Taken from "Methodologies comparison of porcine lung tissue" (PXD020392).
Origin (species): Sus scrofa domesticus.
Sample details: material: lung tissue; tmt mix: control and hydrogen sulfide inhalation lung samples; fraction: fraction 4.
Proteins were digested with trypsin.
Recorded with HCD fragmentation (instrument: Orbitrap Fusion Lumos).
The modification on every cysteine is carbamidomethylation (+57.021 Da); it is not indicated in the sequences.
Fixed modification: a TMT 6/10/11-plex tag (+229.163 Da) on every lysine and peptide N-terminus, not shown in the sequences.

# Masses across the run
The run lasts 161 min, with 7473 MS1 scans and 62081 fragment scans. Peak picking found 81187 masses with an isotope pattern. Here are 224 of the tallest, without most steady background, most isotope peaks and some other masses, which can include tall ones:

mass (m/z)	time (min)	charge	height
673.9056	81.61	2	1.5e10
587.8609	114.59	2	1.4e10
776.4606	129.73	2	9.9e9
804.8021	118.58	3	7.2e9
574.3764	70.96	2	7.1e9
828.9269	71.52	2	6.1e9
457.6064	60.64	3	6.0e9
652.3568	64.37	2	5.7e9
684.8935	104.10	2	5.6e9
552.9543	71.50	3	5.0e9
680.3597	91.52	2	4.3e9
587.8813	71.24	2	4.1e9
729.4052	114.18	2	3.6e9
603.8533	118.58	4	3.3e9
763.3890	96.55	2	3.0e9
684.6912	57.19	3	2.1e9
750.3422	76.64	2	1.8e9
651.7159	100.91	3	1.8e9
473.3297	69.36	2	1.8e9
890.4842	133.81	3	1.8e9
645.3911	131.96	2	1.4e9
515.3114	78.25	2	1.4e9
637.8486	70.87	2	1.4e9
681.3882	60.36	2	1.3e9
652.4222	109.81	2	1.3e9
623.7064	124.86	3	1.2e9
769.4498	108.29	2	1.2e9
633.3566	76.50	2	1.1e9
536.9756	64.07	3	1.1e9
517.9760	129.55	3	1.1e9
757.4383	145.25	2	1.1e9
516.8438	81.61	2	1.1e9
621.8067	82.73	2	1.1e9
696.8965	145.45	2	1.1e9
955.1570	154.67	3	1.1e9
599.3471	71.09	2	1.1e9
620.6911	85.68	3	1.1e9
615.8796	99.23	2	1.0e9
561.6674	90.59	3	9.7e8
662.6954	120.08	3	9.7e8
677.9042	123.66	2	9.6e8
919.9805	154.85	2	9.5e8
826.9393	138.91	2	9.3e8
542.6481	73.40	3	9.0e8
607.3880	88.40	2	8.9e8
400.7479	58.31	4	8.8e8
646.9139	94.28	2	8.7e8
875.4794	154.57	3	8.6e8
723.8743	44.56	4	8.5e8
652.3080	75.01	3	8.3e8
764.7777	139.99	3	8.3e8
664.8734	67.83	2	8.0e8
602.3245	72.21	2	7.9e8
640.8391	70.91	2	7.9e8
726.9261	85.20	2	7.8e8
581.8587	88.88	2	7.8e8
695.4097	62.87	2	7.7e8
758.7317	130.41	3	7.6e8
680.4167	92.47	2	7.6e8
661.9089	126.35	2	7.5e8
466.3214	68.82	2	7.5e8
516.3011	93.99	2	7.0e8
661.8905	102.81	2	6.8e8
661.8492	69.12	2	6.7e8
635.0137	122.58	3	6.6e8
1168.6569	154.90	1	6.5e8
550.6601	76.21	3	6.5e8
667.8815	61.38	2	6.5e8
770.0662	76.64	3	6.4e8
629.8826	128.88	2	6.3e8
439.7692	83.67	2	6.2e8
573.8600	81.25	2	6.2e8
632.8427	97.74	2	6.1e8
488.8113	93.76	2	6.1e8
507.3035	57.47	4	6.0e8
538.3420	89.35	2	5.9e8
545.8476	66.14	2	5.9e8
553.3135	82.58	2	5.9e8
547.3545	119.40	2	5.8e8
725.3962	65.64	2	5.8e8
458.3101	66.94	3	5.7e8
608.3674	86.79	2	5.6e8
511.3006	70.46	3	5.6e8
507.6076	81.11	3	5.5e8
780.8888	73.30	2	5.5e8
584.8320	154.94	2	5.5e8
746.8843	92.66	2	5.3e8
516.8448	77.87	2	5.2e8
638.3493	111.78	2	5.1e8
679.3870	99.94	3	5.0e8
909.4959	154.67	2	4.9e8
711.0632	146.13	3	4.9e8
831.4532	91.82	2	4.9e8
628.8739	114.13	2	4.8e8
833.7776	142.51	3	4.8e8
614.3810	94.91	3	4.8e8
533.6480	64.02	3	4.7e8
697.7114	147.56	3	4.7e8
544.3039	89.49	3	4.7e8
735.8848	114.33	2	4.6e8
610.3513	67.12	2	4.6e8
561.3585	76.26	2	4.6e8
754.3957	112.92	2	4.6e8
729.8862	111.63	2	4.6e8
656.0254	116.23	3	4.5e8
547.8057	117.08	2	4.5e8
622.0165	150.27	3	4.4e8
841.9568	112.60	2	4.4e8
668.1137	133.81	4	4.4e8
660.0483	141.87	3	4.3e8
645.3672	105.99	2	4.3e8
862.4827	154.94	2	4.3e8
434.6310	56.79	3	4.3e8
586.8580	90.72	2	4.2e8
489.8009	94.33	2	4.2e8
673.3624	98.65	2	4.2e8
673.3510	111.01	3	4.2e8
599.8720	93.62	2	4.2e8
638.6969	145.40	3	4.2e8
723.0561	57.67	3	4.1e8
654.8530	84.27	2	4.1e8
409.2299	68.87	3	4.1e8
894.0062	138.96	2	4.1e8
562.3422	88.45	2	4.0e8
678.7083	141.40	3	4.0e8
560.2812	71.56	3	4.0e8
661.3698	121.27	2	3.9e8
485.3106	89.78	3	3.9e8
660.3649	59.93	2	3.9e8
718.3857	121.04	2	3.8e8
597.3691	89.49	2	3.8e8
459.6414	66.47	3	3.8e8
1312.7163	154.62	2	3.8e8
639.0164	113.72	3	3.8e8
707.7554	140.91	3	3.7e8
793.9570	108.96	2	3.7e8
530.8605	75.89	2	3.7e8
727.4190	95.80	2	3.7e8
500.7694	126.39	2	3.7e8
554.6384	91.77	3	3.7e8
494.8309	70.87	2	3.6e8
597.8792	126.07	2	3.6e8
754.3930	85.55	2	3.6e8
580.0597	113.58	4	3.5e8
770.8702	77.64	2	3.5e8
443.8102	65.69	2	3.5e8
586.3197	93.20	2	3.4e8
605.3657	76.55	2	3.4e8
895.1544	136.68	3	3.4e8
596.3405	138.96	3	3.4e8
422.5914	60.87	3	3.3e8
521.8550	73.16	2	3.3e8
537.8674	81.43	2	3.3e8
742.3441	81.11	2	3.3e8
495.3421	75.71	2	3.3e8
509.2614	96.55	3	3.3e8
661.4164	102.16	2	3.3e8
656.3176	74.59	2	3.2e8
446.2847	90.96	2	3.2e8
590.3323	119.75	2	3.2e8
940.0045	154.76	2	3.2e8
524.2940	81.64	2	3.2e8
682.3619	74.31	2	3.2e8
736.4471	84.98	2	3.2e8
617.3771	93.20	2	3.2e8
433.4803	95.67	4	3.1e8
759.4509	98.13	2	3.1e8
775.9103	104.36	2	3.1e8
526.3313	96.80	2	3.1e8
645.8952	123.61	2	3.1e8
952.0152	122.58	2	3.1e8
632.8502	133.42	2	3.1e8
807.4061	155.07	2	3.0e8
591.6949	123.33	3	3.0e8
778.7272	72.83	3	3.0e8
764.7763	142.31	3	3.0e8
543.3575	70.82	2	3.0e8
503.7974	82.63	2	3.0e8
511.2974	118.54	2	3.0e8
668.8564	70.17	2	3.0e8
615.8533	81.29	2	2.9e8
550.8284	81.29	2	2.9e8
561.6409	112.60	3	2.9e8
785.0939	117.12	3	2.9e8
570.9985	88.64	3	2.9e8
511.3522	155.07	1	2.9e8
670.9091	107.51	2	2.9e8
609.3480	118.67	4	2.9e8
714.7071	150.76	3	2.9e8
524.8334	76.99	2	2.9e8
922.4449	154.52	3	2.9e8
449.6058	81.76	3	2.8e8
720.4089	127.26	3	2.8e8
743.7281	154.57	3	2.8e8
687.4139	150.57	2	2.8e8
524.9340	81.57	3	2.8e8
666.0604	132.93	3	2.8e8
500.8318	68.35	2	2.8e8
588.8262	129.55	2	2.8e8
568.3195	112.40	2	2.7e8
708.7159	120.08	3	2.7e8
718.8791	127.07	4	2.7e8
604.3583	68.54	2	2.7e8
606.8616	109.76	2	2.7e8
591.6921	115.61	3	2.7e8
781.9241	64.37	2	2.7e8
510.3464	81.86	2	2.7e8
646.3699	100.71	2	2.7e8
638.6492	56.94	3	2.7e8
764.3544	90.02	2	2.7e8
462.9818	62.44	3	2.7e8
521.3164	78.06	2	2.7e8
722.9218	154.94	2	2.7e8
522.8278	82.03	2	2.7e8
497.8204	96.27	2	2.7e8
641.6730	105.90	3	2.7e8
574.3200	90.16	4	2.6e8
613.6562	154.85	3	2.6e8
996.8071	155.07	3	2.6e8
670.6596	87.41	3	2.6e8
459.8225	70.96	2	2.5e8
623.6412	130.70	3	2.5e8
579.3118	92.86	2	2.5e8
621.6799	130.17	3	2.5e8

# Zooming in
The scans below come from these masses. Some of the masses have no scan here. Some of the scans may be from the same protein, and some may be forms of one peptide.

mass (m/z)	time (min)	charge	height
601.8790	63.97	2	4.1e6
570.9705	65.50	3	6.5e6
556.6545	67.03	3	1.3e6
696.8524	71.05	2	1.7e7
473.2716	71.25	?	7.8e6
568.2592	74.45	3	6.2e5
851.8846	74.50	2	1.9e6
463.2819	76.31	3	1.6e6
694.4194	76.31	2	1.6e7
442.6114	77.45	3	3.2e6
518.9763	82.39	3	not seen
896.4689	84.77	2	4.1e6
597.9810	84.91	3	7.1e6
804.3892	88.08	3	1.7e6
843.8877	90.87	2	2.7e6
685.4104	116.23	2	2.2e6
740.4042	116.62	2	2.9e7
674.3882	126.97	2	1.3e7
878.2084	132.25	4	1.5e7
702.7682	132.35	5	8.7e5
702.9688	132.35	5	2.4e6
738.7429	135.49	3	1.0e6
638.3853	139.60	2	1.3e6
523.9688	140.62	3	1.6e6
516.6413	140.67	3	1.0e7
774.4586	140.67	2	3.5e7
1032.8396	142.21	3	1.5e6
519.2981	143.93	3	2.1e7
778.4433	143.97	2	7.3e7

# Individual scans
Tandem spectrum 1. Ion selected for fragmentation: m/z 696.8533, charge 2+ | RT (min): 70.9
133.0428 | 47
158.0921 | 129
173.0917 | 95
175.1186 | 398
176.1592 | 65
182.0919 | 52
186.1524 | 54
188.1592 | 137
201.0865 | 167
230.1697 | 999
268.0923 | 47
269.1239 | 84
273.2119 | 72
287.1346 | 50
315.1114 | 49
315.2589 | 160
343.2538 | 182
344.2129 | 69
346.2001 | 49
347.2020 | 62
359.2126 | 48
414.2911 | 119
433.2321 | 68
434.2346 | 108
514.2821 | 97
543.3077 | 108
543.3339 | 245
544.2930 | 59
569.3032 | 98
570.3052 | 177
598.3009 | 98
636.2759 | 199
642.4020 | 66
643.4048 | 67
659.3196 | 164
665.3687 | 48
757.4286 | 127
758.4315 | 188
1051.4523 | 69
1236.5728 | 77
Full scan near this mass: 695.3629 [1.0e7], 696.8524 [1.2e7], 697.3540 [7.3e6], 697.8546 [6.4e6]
Potential peptides:
#1 IAEVDCTAER (very high, 99%)
From: Thioredoxin domain-containing protein 5 (A0A8D1RMH6)
Peak identities:
230.1697  cleaved tag
175.1186  y1
543.3339  b3
636.2759  y5
343.2538  b1
315.2589  a1
158.0921  y1-NH3
757.4286  b5
414.2911  b2
642.4020  b4
287.1346  y2-NH3
133.0428  imm(C(cam))

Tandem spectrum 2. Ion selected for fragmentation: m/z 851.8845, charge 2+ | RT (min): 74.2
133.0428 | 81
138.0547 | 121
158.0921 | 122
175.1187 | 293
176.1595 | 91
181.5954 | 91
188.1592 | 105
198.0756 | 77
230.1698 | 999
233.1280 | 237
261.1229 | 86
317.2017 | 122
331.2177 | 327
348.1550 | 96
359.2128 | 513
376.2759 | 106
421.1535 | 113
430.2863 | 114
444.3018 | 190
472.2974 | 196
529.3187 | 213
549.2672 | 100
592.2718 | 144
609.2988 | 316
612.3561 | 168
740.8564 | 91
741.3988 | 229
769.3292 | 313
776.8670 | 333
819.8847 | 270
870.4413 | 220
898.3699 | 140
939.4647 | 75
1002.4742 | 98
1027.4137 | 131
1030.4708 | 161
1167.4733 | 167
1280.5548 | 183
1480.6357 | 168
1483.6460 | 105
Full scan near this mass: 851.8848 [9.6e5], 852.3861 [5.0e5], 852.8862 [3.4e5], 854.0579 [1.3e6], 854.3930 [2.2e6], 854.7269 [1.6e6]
Potential peptides:
#1 ELGM(ox)EECPYSSR (very high, 99%)
From: ADP-ribosylhydrolase ARH3 (ADPRS, F1SV59)
Peak identities:
230.1698  cleaved tag
359.2128  b1
331.2177  a1
609.2988  y5
769.3292  y6
175.1187  y1
819.8847  parent-CH4SO++
741.3988  b5-CH4SO
870.4413  b6-CH4SO
529.3187  b3
472.2974  b2
444.3018  a2
1280.5548  y11-CH4SO
612.3561  b4-CH4SO
1167.4733  y10-CH4SO
1030.4708  b7-CH4SO
592.2718  y5-NH3
898.3699  y7
1027.4137  y8
158.0921  y1-NH3
421.1535  internal CPY
348.1550  internal PYS
133.0428  imm(C(cam))

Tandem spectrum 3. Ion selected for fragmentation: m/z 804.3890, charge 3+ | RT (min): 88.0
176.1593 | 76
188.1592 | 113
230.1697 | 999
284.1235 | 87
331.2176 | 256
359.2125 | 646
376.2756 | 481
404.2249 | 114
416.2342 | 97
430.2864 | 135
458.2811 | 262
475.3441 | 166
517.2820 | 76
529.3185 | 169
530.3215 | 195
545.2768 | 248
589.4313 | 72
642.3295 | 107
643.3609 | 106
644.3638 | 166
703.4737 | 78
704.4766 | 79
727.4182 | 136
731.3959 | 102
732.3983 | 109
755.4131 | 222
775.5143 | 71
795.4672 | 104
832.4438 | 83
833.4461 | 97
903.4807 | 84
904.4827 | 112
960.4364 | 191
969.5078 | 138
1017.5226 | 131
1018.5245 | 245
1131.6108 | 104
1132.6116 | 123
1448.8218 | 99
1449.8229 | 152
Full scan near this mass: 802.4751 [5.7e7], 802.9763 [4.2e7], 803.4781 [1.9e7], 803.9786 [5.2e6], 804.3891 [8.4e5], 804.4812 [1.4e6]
Potential peptides:
#1 GEEPLVDQPGEAPAGSEDTAGR (high, 90%)
From: Transforming acidic coiled-coil-containing protein C-terminal domain-containing protein (TACC3, A0A8D1G4F7)
Peak identities:
230.1697  cleaved tag
545.2768  b3
755.4131  b5
960.4364  y10
969.5078  b7
727.4182  a5
404.2249  y4
642.3295  b4
416.2342  b2
517.2820  a3

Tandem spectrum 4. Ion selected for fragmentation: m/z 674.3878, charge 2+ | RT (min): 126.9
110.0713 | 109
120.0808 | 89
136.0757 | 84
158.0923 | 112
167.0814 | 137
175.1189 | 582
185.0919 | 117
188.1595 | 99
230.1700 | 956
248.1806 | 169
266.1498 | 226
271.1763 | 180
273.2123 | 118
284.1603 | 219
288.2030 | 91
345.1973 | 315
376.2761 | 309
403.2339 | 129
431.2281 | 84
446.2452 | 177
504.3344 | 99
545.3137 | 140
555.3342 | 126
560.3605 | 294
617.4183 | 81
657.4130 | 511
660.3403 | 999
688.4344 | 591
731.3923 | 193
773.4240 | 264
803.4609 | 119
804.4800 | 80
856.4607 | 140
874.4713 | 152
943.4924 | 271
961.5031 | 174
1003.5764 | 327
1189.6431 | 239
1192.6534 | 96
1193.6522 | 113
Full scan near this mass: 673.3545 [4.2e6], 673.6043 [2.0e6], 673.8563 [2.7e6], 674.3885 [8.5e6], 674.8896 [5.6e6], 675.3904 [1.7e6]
Potential peptides:
#1 DTVDLTSVLR (very high, 99%)
From: ADP-ribosylhydrolase ARH3 (ADPRS, F1SV59)
Peak identities:
660.3403  b4
230.1700  cleaved tag
688.4344  y6
175.1189  y1
1003.5764  y9
345.1973  b1
943.4924  b7-H2O
773.4240  b5
271.1763  y2-NH3
446.2452  b2
961.5031  b7
874.4713  b6
856.4607  b6-H2O
545.3137  b3
803.4609  y7
158.0923  y1-NH3
288.2030  y2

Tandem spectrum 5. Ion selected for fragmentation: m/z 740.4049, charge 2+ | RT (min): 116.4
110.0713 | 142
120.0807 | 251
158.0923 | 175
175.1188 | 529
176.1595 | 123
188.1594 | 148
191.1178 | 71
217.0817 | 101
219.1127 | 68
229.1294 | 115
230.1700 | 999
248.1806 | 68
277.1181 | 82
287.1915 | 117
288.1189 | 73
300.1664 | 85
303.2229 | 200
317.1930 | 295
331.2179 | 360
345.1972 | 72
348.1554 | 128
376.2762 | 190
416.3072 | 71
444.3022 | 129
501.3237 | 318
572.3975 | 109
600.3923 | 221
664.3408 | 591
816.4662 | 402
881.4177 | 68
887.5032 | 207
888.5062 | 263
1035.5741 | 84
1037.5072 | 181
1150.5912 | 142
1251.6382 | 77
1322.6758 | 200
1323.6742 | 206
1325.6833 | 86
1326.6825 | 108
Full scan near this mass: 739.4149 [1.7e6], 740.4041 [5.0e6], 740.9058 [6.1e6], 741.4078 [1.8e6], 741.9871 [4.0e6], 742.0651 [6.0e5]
Potential peptides:
#1 TLGVTDAFEAAR (very high, 99%)
From: Serpin B6 (SERPINB6, A0A286ZRF3)
Peak identities:
230.1700  cleaved tag
664.3408  y6
175.1188  y1
816.4662  b6
331.2179  b1
501.3237  b3
317.1930  y3
120.0807  imm(F)
600.3923  b4
887.5032  b7
303.2229  a1
158.0923  y1-NH3
444.3022  b2
348.1554  internal AFE
229.1294  y2-NH3
572.3975  a4
217.0817  internal TD
300.1664  y3-NH3
277.1181  internal FE
288.1189  internal TDA
416.3072  a2
191.1178  internal AF-CO
219.1127  internal AF

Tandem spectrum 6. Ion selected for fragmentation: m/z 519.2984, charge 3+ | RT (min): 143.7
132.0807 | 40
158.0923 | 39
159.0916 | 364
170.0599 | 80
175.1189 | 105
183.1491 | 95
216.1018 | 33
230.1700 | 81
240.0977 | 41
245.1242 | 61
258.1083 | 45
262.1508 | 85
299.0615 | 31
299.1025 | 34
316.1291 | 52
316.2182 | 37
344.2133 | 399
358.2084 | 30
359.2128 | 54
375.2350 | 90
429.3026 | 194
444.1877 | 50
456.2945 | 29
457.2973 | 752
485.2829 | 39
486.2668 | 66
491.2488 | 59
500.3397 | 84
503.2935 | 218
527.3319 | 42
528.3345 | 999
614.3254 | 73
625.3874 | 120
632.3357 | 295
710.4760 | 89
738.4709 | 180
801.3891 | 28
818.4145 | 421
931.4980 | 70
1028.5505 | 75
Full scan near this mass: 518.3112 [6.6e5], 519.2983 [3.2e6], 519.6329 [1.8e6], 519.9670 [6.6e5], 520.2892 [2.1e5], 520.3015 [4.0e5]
Potential peptides:
#1 NLAPIWEQLSR (very high, 99%)
From: Thioredoxin domain-containing protein 5 (A0A8D1RMH6)
Peak identities:
528.3345  b3
457.2973  b2
818.4145  y6
344.2133  b1
159.0916  imm(W)
632.3357  y5
503.2935  y4
429.3026  a2
738.4709  b5
625.3874  b4
175.1189  y1
375.2350  y3
710.4760  a5
262.1508  y2
500.3397  a3
230.1700  cleaved tag
1028.5505  y8
614.3254  y5-H2O
931.4980  y7
486.2668  y4-NH3
245.1242  y2-NH3
316.1291  internal WE
444.1877  internal WEQ
258.1083  internal EQ
240.0977  internal EQ-H2O
158.0923  y1-NH3
485.2829  y4-H2O
316.2182  a1
358.2084  y3-NH3
801.3891  y6-NH3

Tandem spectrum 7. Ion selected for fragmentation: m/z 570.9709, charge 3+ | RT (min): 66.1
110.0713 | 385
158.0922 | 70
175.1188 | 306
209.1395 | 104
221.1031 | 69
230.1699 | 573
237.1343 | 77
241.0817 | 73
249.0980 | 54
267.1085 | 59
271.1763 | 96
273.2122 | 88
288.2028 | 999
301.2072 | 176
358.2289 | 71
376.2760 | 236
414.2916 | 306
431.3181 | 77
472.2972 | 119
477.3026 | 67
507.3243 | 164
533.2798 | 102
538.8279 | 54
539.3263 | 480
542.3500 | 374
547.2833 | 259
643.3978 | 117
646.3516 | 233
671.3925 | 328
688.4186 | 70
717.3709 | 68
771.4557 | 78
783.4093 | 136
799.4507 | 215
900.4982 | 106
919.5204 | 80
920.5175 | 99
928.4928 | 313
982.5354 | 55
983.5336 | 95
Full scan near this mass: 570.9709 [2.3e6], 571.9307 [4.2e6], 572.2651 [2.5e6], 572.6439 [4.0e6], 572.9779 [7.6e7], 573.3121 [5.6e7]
Potential peptides:
#1 ALQEQEHVSGDLR (very high, 99%)
From: Transforming acidic coiled-coil-containing protein C-terminal domain-containing protein (TACC3, A0A8D1G4F7)
Peak identities:
288.2028  y2
230.1699  cleaved tag
110.0713  imm(H)
542.3500  b3
671.3925  b4
928.4928  b6
414.2916  b2
175.1188  y1
547.2833  y5
646.3516  y6
799.4507  b5
301.2072  b1
783.4093  y7
643.3978  a4
900.4982  a6
209.1395  internal HV-CO
533.2798  b7++
271.1763  y2-NH3
273.2122  a1
771.4557  a5
237.1343  internal HV
158.0922  y1-NH3
267.1085  internal EH
249.0980  internal EH-H2O

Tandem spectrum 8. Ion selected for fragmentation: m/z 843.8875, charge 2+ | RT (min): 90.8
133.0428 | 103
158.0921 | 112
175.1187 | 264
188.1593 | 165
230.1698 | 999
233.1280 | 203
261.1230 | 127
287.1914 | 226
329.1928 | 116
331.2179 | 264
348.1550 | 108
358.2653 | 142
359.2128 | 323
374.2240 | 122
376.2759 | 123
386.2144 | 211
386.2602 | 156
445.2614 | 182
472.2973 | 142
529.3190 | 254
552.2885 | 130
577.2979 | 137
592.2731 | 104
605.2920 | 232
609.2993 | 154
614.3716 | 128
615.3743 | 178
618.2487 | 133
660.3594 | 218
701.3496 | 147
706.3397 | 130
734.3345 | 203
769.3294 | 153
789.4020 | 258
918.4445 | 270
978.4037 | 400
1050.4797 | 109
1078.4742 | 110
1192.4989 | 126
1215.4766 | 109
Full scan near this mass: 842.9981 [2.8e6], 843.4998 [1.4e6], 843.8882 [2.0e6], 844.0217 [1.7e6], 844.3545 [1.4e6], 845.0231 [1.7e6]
Compared with scan 2, the neutral mass is about 15.99 Da lighter. Shared peaks include scan 2's b1, b2, b3, y1, y5 and y6.
Potential peptides:
#1 ELGMEECPYSSR (very high, 99%)
From: ADP-ribosylhydrolase ARH3 (ADPRS, F1SV59)
Peak identities:
230.1698  cleaved tag
359.2128  b1
918.4445  b6
331.2179  a1
175.1187  y1
789.4020  b5
529.3190  b3
660.3594  b4
609.2993  y5
769.3294  y6
472.2973  b2
158.0921  y1-NH3
1078.4742  b7
1215.4766  y10
1050.4797  a7
348.1550  internal PYS
592.2731  y5-NH3
133.0428  imm(C(cam))

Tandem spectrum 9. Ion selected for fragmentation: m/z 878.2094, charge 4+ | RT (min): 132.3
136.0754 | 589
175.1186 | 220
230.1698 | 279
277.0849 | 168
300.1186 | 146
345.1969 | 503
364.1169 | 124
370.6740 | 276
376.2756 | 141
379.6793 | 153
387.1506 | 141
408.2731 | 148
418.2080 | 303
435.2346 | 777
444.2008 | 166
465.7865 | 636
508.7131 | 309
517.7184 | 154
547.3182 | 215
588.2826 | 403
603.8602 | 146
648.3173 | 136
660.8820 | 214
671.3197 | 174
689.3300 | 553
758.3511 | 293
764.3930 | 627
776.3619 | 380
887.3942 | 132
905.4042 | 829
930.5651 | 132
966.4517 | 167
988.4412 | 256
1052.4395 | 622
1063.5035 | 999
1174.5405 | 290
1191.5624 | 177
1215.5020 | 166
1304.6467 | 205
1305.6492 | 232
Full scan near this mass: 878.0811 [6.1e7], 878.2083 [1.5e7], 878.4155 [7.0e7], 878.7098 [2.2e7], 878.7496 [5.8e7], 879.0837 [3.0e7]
Potential peptides:
#1 KLDDYLNTPLPEEIDTSTREDDDK (high, 90%)
From: Chloride intracellular channel protein (A0A8D0QWH8)
Peak identities:
465.7865  b4++
136.0754  imm(Y)
230.1698  cleaved tag
547.3182  b5++
660.8820  b7++
408.2731  b3++
603.8602  b6++
376.2756  y1
648.3173  y9++
930.5651  b4

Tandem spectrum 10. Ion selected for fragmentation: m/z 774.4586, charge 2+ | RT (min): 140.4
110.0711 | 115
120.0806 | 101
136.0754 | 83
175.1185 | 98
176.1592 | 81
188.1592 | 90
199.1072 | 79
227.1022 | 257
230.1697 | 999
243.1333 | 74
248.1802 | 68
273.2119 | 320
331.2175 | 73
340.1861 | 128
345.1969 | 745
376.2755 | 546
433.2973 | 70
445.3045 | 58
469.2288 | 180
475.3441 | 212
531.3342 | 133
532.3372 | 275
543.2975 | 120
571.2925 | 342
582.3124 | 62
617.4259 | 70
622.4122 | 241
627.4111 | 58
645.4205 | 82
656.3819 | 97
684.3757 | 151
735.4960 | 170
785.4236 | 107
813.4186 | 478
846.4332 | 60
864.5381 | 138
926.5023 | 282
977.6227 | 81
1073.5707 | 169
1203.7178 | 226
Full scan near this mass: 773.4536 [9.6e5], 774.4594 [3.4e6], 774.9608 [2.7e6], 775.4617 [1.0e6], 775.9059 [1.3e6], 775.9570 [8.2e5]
Potential peptides:
#1 DPEIELFVK (very high, 99%)
From: Chloride intracellular channel protein (A0A8D0QWH8)
Peak identities:
230.1697  cleaved tag
345.1969  b1
376.2755  y1
813.4186  b5
571.2925  b3
926.5023  b6
227.1022  internal PE
622.4122  y3
1203.7178  y8
475.3441  y2
469.2288  internal PEIE
735.4960  y4
1073.5707  b7
684.3757  b4
864.5381  y5
340.1861  internal PEI
543.2975  a3
785.4236  a5
120.0806  imm(F)
656.3819  a4
977.6227  y6
199.1072  internal PE-CO
243.1333  internal EI
582.3124  internal PEIEL

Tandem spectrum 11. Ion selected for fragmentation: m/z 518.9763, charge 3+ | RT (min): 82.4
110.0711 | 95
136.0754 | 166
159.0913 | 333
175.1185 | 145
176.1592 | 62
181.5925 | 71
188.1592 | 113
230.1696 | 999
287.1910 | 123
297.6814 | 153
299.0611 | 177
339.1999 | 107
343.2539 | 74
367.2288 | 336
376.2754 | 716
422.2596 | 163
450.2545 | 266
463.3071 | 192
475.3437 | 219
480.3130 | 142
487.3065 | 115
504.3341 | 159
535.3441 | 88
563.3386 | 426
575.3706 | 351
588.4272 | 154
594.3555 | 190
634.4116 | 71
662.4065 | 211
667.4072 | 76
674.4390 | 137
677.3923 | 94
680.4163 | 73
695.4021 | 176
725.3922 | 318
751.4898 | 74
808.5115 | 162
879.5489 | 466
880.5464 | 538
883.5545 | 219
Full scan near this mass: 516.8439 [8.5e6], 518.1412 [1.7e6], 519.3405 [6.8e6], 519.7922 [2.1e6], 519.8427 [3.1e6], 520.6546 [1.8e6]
Potential peptides:
#1 HINTWVAQK (very high, 99%)
From: Serpin B6 (SERPINB6, A0A286ZRF3)
Peak identities:
230.1696  cleaved tag
376.2754  y1
575.3706  y3
367.2288  b1
159.0913  imm(W)
594.3555  b3
695.4021  b4
504.3341  y2
297.6814  b3++
480.3130  b2
674.4390  y4
487.3065  y2-NH3
339.1999  b4-H2O++
110.0711  imm(H)
677.3923  b4-H2O
667.4072  a4

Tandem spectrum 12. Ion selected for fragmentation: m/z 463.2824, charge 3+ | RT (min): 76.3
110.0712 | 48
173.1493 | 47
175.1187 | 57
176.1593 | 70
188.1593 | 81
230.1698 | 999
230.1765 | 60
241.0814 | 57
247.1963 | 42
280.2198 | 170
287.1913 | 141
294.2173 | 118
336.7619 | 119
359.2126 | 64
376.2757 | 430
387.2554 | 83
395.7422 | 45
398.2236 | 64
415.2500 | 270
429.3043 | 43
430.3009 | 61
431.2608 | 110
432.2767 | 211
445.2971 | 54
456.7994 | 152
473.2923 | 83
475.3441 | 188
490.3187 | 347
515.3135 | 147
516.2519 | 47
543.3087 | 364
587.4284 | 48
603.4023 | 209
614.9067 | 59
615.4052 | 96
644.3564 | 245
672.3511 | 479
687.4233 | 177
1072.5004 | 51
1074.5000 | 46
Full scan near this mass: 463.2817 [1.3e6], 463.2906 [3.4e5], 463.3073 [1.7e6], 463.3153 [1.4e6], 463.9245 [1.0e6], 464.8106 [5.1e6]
Potential peptides:
#1 GQQEILNK (very high, 99%)
From: Interferon-induced GTP-binding protein Mx2 (A0A480HTC2)
Peak identities:
230.1698  cleaved tag
672.3511  b4
376.2757  y1
543.3087  b3
490.3187  y2
415.2500  b2
644.3564  a4
603.4023  y3
515.3135  a3
287.1913  b1
387.2554  a2
473.2923  y2-NH3
398.2236  b2-NH3

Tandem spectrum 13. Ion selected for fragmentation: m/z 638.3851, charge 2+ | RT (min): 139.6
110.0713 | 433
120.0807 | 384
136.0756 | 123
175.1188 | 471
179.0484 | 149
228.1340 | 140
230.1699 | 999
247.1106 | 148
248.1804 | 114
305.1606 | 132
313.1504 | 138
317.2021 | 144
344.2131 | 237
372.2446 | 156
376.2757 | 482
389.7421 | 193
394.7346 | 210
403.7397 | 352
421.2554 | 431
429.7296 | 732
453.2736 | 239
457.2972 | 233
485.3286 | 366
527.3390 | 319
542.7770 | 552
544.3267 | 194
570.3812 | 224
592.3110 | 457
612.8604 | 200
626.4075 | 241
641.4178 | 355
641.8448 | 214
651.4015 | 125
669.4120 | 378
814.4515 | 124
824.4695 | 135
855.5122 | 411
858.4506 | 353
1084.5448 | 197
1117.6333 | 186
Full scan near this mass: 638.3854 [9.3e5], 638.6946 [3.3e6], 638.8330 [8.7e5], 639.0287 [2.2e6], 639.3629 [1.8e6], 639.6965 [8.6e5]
Potential peptides:
#1 NLLAVDVFR (very high, 99%)
From: Sterol regulatory element-binding protein cleavage-activating protein (SCAP, Q5MNU5)
Peak identities:
230.1699  cleaved tag
175.1188  y1
421.2554  y3
855.5122  b6
120.0807  imm(F)
641.4178  b4
344.2131  b1
457.2972  b2
570.3812  b3
305.1606  y2-NH3

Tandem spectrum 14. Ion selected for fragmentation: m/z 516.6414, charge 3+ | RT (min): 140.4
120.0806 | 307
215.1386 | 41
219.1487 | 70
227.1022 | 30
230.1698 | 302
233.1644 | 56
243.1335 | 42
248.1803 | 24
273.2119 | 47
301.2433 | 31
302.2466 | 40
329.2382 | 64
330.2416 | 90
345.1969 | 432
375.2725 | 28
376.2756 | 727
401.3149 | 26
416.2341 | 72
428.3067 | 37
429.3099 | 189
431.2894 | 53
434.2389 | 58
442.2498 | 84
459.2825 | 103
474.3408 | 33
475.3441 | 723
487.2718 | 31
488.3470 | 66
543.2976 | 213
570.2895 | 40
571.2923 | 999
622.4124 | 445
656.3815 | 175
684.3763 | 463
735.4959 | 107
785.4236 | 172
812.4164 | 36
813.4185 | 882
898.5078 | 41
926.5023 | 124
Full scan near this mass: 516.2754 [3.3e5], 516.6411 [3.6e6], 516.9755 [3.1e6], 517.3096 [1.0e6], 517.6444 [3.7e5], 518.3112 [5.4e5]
The same neutral mass as scan 10, in a different charge state and at about the same time. The peaks in common include scan 10's b3, b4, b5, b6, y1, y2, y3 and y4.
Potential peptides:
#1 DPEIELFVK (very high, 99%)
From: Chloride intracellular channel protein (A0A8D0QWH8)
Peak identities:
571.2923  b3
813.4185  b5
376.2756  y1
475.3441  y2
684.3763  b4
622.4124  y3
345.1969  b1
120.0806  imm(F)
230.1698  cleaved tag
543.2976  a3
656.3815  a4
785.4236  a5
926.5023  b6
735.4959  y4
442.2498  b2
243.1335  internal EI
215.1386  internal EI-CO
898.5078  a6
227.1022  internal PE

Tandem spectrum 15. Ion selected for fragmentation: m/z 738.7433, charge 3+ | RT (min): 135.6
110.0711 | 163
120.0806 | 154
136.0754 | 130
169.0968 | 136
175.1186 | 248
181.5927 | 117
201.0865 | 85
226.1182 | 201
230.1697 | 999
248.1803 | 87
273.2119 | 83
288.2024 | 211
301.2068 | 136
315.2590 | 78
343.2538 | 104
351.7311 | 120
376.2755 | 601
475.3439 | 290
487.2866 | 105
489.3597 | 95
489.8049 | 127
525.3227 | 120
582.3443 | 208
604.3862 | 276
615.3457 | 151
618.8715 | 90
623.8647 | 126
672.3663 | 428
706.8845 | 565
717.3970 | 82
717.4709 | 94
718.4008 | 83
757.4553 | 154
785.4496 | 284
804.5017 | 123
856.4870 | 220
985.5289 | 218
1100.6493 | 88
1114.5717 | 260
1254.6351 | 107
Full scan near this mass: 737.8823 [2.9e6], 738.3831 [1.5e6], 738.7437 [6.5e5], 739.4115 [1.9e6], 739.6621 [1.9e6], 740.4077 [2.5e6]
Potential peptides:
#1 AWQGLAEEPAGASLEVK (very high, 99%)
From: Peroxisomal biogenesis factor 26 (PEX26, A0A8D0S338)
Peak identities:
230.1697  cleaved tag
376.2755  y1
672.3663  b4
475.3439  y2
785.4496  b5
604.3862  y3
1114.5717  b8
856.4870  b6
985.5289  b7
226.1182  internal PAG
757.4553  a5
615.3457  b3
301.2068  b1
169.0968  internal PA
804.5017  y5
487.2866  b2
717.4709  y4
1100.6493  y9
201.0865  internal AE
273.2119  a1

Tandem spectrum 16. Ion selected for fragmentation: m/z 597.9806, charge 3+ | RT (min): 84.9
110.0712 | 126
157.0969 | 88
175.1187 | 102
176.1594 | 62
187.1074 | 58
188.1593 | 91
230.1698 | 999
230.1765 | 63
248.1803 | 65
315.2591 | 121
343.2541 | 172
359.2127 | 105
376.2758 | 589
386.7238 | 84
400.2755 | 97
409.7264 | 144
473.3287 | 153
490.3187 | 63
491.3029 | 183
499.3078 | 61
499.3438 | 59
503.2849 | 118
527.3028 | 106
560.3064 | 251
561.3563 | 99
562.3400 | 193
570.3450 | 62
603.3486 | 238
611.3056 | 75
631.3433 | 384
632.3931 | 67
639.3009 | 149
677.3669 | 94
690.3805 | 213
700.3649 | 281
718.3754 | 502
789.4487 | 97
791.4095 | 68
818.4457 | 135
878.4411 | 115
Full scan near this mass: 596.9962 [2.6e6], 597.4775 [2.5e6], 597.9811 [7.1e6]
Potential peptides:
#1 LCGASVPSNDADK (very high, 99%)
From: Interferon-induced GTP-binding protein Mx2 (A0A480HTC2)
Peak identities:
230.1698  cleaved tag
376.2758  y1
718.3754  b5
631.3433  b4
700.3649  b5-H2O
560.3064  b3
603.3486  a4
690.3805  a5
562.3400  y3
491.3029  y2
343.2541  b1
315.2591  a1
503.2849  b2
878.4411  y6
677.3669  y4
791.4095  y5
187.1074  internal SV

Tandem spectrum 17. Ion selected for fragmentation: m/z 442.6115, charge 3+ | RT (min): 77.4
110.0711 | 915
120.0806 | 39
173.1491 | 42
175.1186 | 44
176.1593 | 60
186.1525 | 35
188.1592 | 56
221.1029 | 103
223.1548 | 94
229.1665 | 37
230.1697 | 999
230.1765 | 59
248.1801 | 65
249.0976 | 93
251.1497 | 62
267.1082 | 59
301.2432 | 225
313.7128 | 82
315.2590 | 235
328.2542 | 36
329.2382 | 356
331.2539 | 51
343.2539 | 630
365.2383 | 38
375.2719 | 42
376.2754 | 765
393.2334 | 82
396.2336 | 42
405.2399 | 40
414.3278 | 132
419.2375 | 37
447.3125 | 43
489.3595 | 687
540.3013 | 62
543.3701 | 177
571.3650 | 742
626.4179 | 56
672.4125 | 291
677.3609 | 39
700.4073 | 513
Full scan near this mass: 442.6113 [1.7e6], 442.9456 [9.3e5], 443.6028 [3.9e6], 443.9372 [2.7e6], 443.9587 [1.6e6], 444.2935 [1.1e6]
Potential peptides:
#1 LVEEHLK (high, 95%)
From: Histone acetyltransferase (KAT8, A0A5G2Q874)
Peak identities:
230.1697  cleaved tag
110.0711  imm(H)
376.2754  y1
571.3650  b3
489.3595  y2
343.2539  b1
700.4073  b4
672.4125  a4
315.2590  a1
543.3701  a3
414.3278  a2
223.1548  internal HL-CO
249.0976  internal EH-H2O
313.7128  y3++
251.1497  internal HL
267.1082  internal EH
626.4179  y3
419.2375  b5++

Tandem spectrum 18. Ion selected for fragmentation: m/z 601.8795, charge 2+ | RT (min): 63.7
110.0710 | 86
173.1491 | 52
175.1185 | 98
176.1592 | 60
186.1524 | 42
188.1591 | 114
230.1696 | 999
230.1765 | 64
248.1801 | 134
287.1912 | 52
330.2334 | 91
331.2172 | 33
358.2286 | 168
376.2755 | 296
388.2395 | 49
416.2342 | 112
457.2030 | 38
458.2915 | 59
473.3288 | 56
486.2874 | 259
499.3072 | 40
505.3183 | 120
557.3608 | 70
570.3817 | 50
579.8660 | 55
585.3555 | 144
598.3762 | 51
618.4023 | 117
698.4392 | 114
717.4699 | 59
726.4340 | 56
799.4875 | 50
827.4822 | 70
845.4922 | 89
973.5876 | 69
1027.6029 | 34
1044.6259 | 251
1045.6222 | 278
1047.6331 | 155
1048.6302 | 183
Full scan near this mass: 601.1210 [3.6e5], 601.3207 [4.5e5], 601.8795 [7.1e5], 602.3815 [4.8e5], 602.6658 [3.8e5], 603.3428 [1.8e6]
Potential peptides:
#1 AQGVLEK (very low, 35%)
#2 QAGVELK (very low, 5%)
#3 other (low, 60%)
From: Olfactory receptor (LOC100151899, A0A4X1UY63), if the peptide is right
Peak identities (best match):
230.1696  cleaved tag
376.2755  y1
486.2874  b3
585.3555  b4
505.3183  y2
618.4023  y3
698.4392  b5
827.4822  b6
557.3608  a4
717.4699  y4
458.2915  a3
799.4875  a6

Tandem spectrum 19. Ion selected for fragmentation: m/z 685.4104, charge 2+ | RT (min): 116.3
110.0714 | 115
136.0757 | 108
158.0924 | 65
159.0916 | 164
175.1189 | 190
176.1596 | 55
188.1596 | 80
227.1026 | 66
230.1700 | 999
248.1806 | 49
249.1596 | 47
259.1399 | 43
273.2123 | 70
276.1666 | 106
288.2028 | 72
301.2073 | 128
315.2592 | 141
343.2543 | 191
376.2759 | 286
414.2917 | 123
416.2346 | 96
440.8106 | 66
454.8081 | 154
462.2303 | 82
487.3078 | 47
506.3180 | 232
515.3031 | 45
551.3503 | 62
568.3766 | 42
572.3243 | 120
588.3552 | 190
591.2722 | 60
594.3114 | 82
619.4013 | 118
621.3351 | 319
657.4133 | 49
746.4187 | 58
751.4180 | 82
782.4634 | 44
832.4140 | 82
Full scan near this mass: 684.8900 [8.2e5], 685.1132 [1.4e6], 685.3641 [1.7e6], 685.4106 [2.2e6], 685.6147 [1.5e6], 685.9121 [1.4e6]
Potential peptides:
#1 IYIYPDK (very high, 98%)
From: E3 ubiquitin-protein ligase HECTD3 (A0A480KV74)
Peak identities:
230.1700  cleaved tag
376.2759  y1
506.3180  b2
343.2543  b1
588.3552  y3
315.2592  a1
619.4013  b3
136.0757  imm(Y)
751.4180  y4
782.4634  b4

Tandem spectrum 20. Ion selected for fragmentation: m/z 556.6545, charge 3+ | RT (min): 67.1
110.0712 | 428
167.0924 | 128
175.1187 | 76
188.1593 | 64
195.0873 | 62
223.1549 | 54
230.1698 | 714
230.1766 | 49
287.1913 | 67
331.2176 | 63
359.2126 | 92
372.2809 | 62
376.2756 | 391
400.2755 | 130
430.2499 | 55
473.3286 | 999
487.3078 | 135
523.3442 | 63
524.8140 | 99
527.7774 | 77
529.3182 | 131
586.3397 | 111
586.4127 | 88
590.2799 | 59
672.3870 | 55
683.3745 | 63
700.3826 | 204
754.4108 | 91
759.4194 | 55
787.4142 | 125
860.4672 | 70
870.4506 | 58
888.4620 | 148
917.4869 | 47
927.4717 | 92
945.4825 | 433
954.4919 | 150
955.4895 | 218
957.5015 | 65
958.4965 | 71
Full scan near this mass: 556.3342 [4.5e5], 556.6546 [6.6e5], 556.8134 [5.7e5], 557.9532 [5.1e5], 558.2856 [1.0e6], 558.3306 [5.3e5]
Potential peptides:
#1 GIEGNSTGHLPK (very high, 99%)
From: Zinc finger C2HC domain-containing protein 1A (ZC2HC1A, A0A8D1KRA7)
Peak identities:
473.3286  y2
230.1698  cleaved tag
945.4825  b8
110.0712  imm(H)
376.2756  y1
700.3826  b5
888.4620  b7
529.3182  b3
400.2755  b2
167.0924  internal GH-CO
787.4142  b6
586.3397  b4
927.4717  b8-H2O
586.4127  y3
860.4672  a7
287.1913  b1
372.2809  a2
195.0873  internal GH
870.4506  b7-H2O
759.4194  a6
672.3870  a5
917.4869  a8

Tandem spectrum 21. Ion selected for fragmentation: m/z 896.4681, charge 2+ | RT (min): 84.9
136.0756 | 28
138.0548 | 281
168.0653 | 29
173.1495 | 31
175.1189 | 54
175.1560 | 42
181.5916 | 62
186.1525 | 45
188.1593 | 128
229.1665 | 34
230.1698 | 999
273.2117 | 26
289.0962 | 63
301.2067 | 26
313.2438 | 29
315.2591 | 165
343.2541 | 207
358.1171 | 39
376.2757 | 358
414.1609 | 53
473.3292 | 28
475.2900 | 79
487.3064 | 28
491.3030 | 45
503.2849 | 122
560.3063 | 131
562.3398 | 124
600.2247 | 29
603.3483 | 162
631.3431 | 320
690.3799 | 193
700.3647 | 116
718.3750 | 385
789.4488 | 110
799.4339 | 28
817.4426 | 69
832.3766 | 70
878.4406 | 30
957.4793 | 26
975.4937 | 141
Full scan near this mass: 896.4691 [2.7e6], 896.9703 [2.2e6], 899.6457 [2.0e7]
The same neutral mass as scan 16, at another charge and at about the same time. Recurring here: scan 16's b2, b3, b4, b5, y1, y2, y3 and y6.
Potential peptides:
#1 LCGASVPSNDADK (very high, 99%)
From: Interferon-induced GTP-binding protein Mx2 (A0A480HTC2)
Peak identities:
230.1698  cleaved tag
718.3750  b5
376.2757  y1
631.3431  b4
343.2541  b1
690.3799  a5
315.2591  a1
603.3483  a4
975.4937  y7
560.3063  b3
562.3398  y3
503.2849  b2
700.3647  b5-H2O
789.4488  a6
475.2900  a2
817.4426  b6
289.0962  internal CGA
414.1609  internal PSND
491.3030  y2
878.4406  y6
600.2247  internal PSNDAD
799.4339  b6-H2O
957.4793  y7-H2O

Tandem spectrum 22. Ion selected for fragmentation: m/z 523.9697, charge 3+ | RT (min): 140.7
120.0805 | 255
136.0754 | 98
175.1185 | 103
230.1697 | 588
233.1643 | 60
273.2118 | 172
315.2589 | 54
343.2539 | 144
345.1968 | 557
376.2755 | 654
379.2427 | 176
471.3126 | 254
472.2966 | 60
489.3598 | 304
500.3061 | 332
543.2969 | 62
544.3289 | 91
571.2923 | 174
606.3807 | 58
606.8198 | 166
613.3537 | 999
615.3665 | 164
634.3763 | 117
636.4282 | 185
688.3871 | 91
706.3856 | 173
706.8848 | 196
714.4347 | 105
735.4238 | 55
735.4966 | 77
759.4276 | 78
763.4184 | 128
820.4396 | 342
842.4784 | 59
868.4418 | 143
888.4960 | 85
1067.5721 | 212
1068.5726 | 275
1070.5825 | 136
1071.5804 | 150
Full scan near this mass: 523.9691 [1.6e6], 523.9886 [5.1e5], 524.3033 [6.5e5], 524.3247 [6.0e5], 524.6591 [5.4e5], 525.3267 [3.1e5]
Compared with scan 10, this peptide measures about 21.98 Da heavier. The peaks in common include that scan's b1, b3, y1 and y4.
Potential peptides:
#1 DPEIELFVK, carrying a sodium ion in place of a proton (+21.982 Da) at an undetermined site (high, 85%)
#2 other (very low, 15%)
From: Chloride intracellular channel protein (A0A8D0QWH8)
Peak identities:
613.3537  y8++
376.2755  y1
230.1697  cleaved tag
345.1968  b1
500.3061  y6++
120.0805  imm(F)
571.2923  b3
735.4966  y4
543.2969  a3

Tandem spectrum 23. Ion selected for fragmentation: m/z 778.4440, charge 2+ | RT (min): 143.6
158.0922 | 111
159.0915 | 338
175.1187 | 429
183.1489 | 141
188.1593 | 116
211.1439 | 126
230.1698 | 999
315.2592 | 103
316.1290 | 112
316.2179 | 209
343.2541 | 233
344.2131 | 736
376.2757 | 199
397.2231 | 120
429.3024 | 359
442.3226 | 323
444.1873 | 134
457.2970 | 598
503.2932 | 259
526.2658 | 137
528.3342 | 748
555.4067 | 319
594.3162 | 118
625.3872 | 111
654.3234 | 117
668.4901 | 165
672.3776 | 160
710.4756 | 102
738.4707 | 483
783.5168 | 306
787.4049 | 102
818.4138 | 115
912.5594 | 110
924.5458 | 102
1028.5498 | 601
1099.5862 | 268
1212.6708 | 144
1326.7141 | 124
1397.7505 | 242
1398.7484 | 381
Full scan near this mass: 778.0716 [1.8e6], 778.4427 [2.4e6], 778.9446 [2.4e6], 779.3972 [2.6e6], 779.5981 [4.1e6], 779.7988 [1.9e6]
Same neutral mass as scan 6, in a different charge state and at about the same time. Recurring here: scan 6's b2, b3, b4, b5, y1, y4, y6 and y8.
Potential peptides:
#1 NLAPIWEQLSR (very high, 99%)
From: Thioredoxin domain-containing protein 5 (A0A8D1RMH6)
Peak identities:
230.1698  cleaved tag
528.3342  b3
344.2131  b1
1028.5498  y8
457.2970  b2
738.4707  b5
175.1187  y1
429.3024  a2
159.0915  imm(W)
1099.5862  y9
503.2932  y4
316.2179  a1
1212.6708  y10
183.1489  internal PI-CO
526.2658  internal PIWE
444.1873  internal WEQ
211.1439  internal PI
397.2231  internal PIW
654.3234  internal PIWEQ
818.4138  y6
316.1290  internal WE
625.3872  b4
158.0922  y1-NH3
710.4756  a5
924.5458  b6

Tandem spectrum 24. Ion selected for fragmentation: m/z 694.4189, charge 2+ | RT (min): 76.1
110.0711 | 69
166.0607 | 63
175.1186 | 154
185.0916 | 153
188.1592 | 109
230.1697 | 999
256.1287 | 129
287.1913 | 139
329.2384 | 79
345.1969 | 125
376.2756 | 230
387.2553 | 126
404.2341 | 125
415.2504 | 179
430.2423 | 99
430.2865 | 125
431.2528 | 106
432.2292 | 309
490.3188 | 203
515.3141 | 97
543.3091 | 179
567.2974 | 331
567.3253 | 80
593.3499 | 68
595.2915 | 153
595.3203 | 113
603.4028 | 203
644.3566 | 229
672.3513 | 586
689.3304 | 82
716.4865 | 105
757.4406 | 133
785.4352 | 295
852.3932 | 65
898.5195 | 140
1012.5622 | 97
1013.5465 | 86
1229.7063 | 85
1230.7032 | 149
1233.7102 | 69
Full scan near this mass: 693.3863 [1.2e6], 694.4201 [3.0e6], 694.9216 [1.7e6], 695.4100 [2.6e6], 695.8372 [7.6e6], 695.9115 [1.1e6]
Same neutral mass as scan 12, in a different charge state and at about the same time. The peaks in common include scan 12's b1, b2, b3, b4, y1, y2 and y3.
Potential peptides:
#1 GQQEILNK (very high, 99%)
From: Interferon-induced GTP-binding protein Mx2 (A0A480HTC2)
Peak identities:
230.1697  cleaved tag
672.3513  b4
785.4352  b5
376.2756  y1
644.3566  a4
490.3188  y2
603.4028  y3
415.2504  b2
543.3091  b3
898.5195  b6
287.1913  b1
757.4406  a5
387.2553  a2
716.4865  y4
1012.5622  b7
515.3141  a3

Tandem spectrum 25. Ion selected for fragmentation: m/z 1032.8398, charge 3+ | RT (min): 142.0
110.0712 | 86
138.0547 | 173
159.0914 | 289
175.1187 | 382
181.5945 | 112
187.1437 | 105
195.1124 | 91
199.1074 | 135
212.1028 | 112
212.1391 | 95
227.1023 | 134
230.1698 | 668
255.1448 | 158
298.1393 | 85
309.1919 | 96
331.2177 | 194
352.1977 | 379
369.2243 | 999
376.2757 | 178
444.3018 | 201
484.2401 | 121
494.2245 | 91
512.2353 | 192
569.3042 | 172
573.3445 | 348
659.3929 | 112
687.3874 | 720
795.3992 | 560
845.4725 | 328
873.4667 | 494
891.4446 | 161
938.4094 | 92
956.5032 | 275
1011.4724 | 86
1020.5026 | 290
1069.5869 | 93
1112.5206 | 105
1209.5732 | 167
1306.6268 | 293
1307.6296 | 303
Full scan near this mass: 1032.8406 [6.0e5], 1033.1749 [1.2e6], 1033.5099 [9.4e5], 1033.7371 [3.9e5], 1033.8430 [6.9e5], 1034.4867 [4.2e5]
Potential peptides:
#1 TLENWM(ox)LQTLDEAPPTSEPEAEPPR (very high, 99%)
From: Thioredoxin domain-containing protein 5 (A0A8D1RMH6)
Peak identities:
369.2243  y3
687.3874  b4
230.1698  cleaved tag
795.3992  y7
873.4667  b5
175.1187  y1
352.1977  y3-NH3
573.3445  b3
845.4725  a5
1307.6296  y12 iso1
1306.6268  y12
1020.5026  b6
159.0914  imm(W)
956.5032  b6-CH4SO
444.3018  b2
331.2177  b1
512.2353  internal PPTSE
569.3042  y5
1209.5732  y11
255.1448  y2-NH3
199.1074  internal PT
227.1023  internal EP
659.3929  a4
1112.5206  y10
1069.5869  b7-CH4SO
195.1124  internal PP
1011.4724  y9
298.1393  internal EAP

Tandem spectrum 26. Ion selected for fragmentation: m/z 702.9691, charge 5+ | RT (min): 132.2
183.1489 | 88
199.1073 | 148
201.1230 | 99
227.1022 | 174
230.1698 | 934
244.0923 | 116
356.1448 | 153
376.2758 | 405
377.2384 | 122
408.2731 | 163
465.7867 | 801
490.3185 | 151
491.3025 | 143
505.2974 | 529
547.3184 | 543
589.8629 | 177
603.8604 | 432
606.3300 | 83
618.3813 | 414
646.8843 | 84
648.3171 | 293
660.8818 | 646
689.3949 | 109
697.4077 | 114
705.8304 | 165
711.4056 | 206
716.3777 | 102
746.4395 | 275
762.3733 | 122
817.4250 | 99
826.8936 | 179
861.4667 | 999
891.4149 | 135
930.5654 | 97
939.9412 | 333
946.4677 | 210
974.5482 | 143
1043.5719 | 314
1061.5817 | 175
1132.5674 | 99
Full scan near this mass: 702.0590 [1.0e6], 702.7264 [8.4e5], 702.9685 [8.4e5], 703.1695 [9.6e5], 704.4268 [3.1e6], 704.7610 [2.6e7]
Potential peptides:
#1 KLDDYLNTPLPEEIDTSTREDDDK at M+1 (very high, 99%)
From: Chloride intracellular channel protein (A0A8D0QWH8)
Peak identities:
230.1698  cleaved tag
465.7867  b4++
660.8818  b7++
547.3184  b5++
603.8604  b6++
376.2758  y1
939.9412  y14++
648.3171  y9++
711.4056  b8++
826.8936  y12++
227.1022  internal PE
705.8304  y10++
408.2731  b3++
356.1448  internal PEE
199.1073  internal TP
491.3025  y2
891.4149  y13++
762.3733  y11++
930.5654  b4
606.3300  y3

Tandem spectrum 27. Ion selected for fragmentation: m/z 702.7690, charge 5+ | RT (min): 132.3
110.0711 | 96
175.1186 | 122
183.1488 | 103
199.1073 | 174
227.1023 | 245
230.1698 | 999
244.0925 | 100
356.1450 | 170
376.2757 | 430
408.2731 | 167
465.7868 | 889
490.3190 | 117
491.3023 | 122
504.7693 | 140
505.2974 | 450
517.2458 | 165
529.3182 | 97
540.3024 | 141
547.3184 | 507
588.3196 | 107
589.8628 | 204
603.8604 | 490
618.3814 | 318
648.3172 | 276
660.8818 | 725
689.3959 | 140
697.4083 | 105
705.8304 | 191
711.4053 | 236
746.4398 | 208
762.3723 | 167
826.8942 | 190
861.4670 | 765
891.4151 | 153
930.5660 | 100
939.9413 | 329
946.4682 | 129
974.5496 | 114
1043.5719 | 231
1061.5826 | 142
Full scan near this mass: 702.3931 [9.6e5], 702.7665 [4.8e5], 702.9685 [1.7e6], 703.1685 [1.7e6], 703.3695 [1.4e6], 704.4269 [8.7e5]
Same neutral mass as scan 9, at another charge and at about the same time. The peaks in common include scan 9's b3++, b4, b4++, b5++, b6++, b7++, y1 and y9++.
Potential peptides:
#1 KLDDYLNTPLPEEIDTSTREDDDK (very high, 99%)
From: Chloride intracellular channel protein (A0A8D0QWH8)
Peak identities:
230.1698  cleaved tag
465.7868  b4++
660.8818  b7++
547.3184  b5++
603.8604  b6++
376.2757  y1
939.9413  y14++
648.3172  y9++
227.1023  internal PE
711.4053  b8++
705.8304  y10++
826.8942  y12++
199.1073  internal TP
356.1450  internal PEE
408.2731  b3++
762.3723  y11++
891.4151  y13++
491.3023  y2
588.3196  y3-H2O
930.5660  b4

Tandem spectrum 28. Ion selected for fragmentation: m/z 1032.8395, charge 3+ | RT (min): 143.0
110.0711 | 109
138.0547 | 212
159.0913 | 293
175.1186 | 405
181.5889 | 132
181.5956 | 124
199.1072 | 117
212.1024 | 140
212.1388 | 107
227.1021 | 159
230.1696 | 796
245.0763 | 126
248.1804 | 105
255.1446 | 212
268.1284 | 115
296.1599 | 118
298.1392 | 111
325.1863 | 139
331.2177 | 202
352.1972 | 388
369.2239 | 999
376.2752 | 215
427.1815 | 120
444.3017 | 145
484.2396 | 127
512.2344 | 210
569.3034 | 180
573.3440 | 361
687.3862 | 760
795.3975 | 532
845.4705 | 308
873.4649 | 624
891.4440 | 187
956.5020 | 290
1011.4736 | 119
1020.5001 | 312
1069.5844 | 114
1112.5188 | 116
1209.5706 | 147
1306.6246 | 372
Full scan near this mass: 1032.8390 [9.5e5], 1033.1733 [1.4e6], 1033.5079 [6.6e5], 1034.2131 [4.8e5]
The same precursor as scan 25. Recurring here: that scan's y1, y3, y5, y7, y9, y10, y11 and y12.
Potential peptides:
#1 TLENWM(ox)LQTLDEAPPTSEPEAEPPR (very high, 99%)
From: Thioredoxin domain-containing protein 5 (A0A8D1RMH6)
Peak identities:
369.2239  y3
230.1696  cleaved tag
687.3862  b4
873.4649  b5
795.3975  y7
175.1186  y1
352.1972  y3-NH3
1306.6246  y12
573.3440  b3
1020.5001  b6
845.4705  a5
159.0913  imm(W)
956.5020  b6-CH4SO
255.1446  y2-NH3
512.2344  internal PPTSE
331.2177  b1
569.3034  y5
227.1021  internal EP
1209.5706  y11
444.3017  b2
245.0763  internal DE
427.1815  internal EPEA
1011.4736  y9
296.1599  internal PPT
199.1072  internal PT
1112.5188  y10
1069.5844  b7-CH4SO
298.1392  internal EAP

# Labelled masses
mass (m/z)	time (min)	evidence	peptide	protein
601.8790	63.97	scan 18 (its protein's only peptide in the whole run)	AQGVLEK (only a guess)	Olfactory receptor (A0A4X1UY63), if the peptide is right (rests on one peptide)
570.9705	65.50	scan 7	ALQEQEHVSGDLR	TACC3
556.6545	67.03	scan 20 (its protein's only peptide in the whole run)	GIEGNSTGHLPK	ZC2HC1A (rests on one peptide)
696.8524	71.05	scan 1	IAEVDCTAER	Thioredoxin domain-containing protein 5 (A0A8D1RMH6)
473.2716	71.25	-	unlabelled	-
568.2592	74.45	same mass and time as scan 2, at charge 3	ELGM(ox)EECPYSSR	ADPRS
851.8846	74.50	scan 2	ELGM(ox)EECPYSSR	ADPRS
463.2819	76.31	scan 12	GQQEILNK	Interferon-induced GTP-binding protein Mx2 (A0A480HTC2)
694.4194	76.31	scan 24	GQQEILNK	Interferon-induced GTP-binding protein Mx2 (A0A480HTC2)
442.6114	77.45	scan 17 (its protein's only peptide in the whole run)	LVEEHLK	KAT8 (rests on one peptide)
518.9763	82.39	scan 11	HINTWVAQK	SERPINB6
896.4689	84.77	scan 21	LCGASVPSNDADK	Interferon-induced GTP-binding protein Mx2 (A0A480HTC2)
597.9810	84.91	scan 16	LCGASVPSNDADK	Interferon-induced GTP-binding protein Mx2 (A0A480HTC2)
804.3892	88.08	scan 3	GEEPLVDQPGEAPAGSEDTAGR	TACC3
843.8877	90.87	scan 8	ELGMEECPYSSR	ADPRS
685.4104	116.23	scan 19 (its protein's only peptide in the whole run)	IYIYPDK	E3 ubiquitin-protein ligase HECTD3 (A0A480KV74) (rests on one peptide)
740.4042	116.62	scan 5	TLGVTDAFEAAR	SERPINB6
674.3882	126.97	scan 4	DTVDLTSVLR	ADPRS
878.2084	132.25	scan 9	KLDDYLNTPLPEEIDTSTREDDDK	Chloride intracellular channel protein (A0A8D0QWH8)
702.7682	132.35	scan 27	KLDDYLNTPLPEEIDTSTREDDDK	Chloride intracellular channel protein (A0A8D0QWH8)
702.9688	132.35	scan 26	KLDDYLNTPLPEEIDTSTREDDDK at M+1	Chloride intracellular channel protein (A0A8D0QWH8)
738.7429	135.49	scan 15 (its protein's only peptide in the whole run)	AWQGLAEEPAGASLEVK	PEX26 (rests on one peptide)
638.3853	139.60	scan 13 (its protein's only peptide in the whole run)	NLLAVDVFR	SCAP (rests on one peptide)
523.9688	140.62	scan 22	DPEIELFVK with a sodium ion in place of a proton (+21.982 Da) (unlocalised)	Chloride intracellular channel protein (A0A8D0QWH8)
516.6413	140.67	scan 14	DPEIELFVK	Chloride intracellular channel protein (A0A8D0QWH8)
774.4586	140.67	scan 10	DPEIELFVK	Chloride intracellular channel protein (A0A8D0QWH8)
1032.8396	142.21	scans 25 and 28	TLENWM(ox)LQTLDEAPPTSEPEAEPPR	Thioredoxin domain-containing protein 5 (A0A8D1RMH6)
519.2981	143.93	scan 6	NLAPIWEQLSR	Thioredoxin domain-containing protein 5 (A0A8D1RMH6)
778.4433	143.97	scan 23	NLAPIWEQLSR	Thioredoxin domain-containing protein 5 (A0A8D1RMH6)

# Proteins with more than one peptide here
- Scans 1, 6, 23, 25 and 28: 3 peptides of Thioredoxin domain-containing protein 5 (A0A8D1RMH6). These scans cover residues 177-201, 373-383 and 394-403 of its 450 residues.
- Scans 2, 4 and 8: 2 peptides of ADP-ribosylhydrolase ARH3 (ADPRS, F1SV59). These scans cover residues 153-162 and 343-354 of its 473 residues.
- Scans 3 and 7: 2 peptides of Transforming acidic coiled-coil-containing protein C-terminal domain-containing protein (TACC3, A0A8D1G4F7). These scans cover residues 229-250 and 606-618 of its 740 residues.
- Scans 5 and 11: 2 peptides of Serpin B6 (SERPINB6, A0A286ZRF3). These scans cover residues 158-166 and 313-324 of its 402 residues.
- Scans 9, 10, 14, 22, 26 and 27: 2 peptides of Chloride intracellular channel protein (A0A8D0QWH8). These scans cover residues 13-21 and 147-170 of its 269 residues.
- Scans 12, 16, 21 and 24: 2 peptides of Interferon-induced GTP-binding protein Mx2 (A0A480HTC2). These scans cover residues 283-290 and 360-372 of its 669 residues.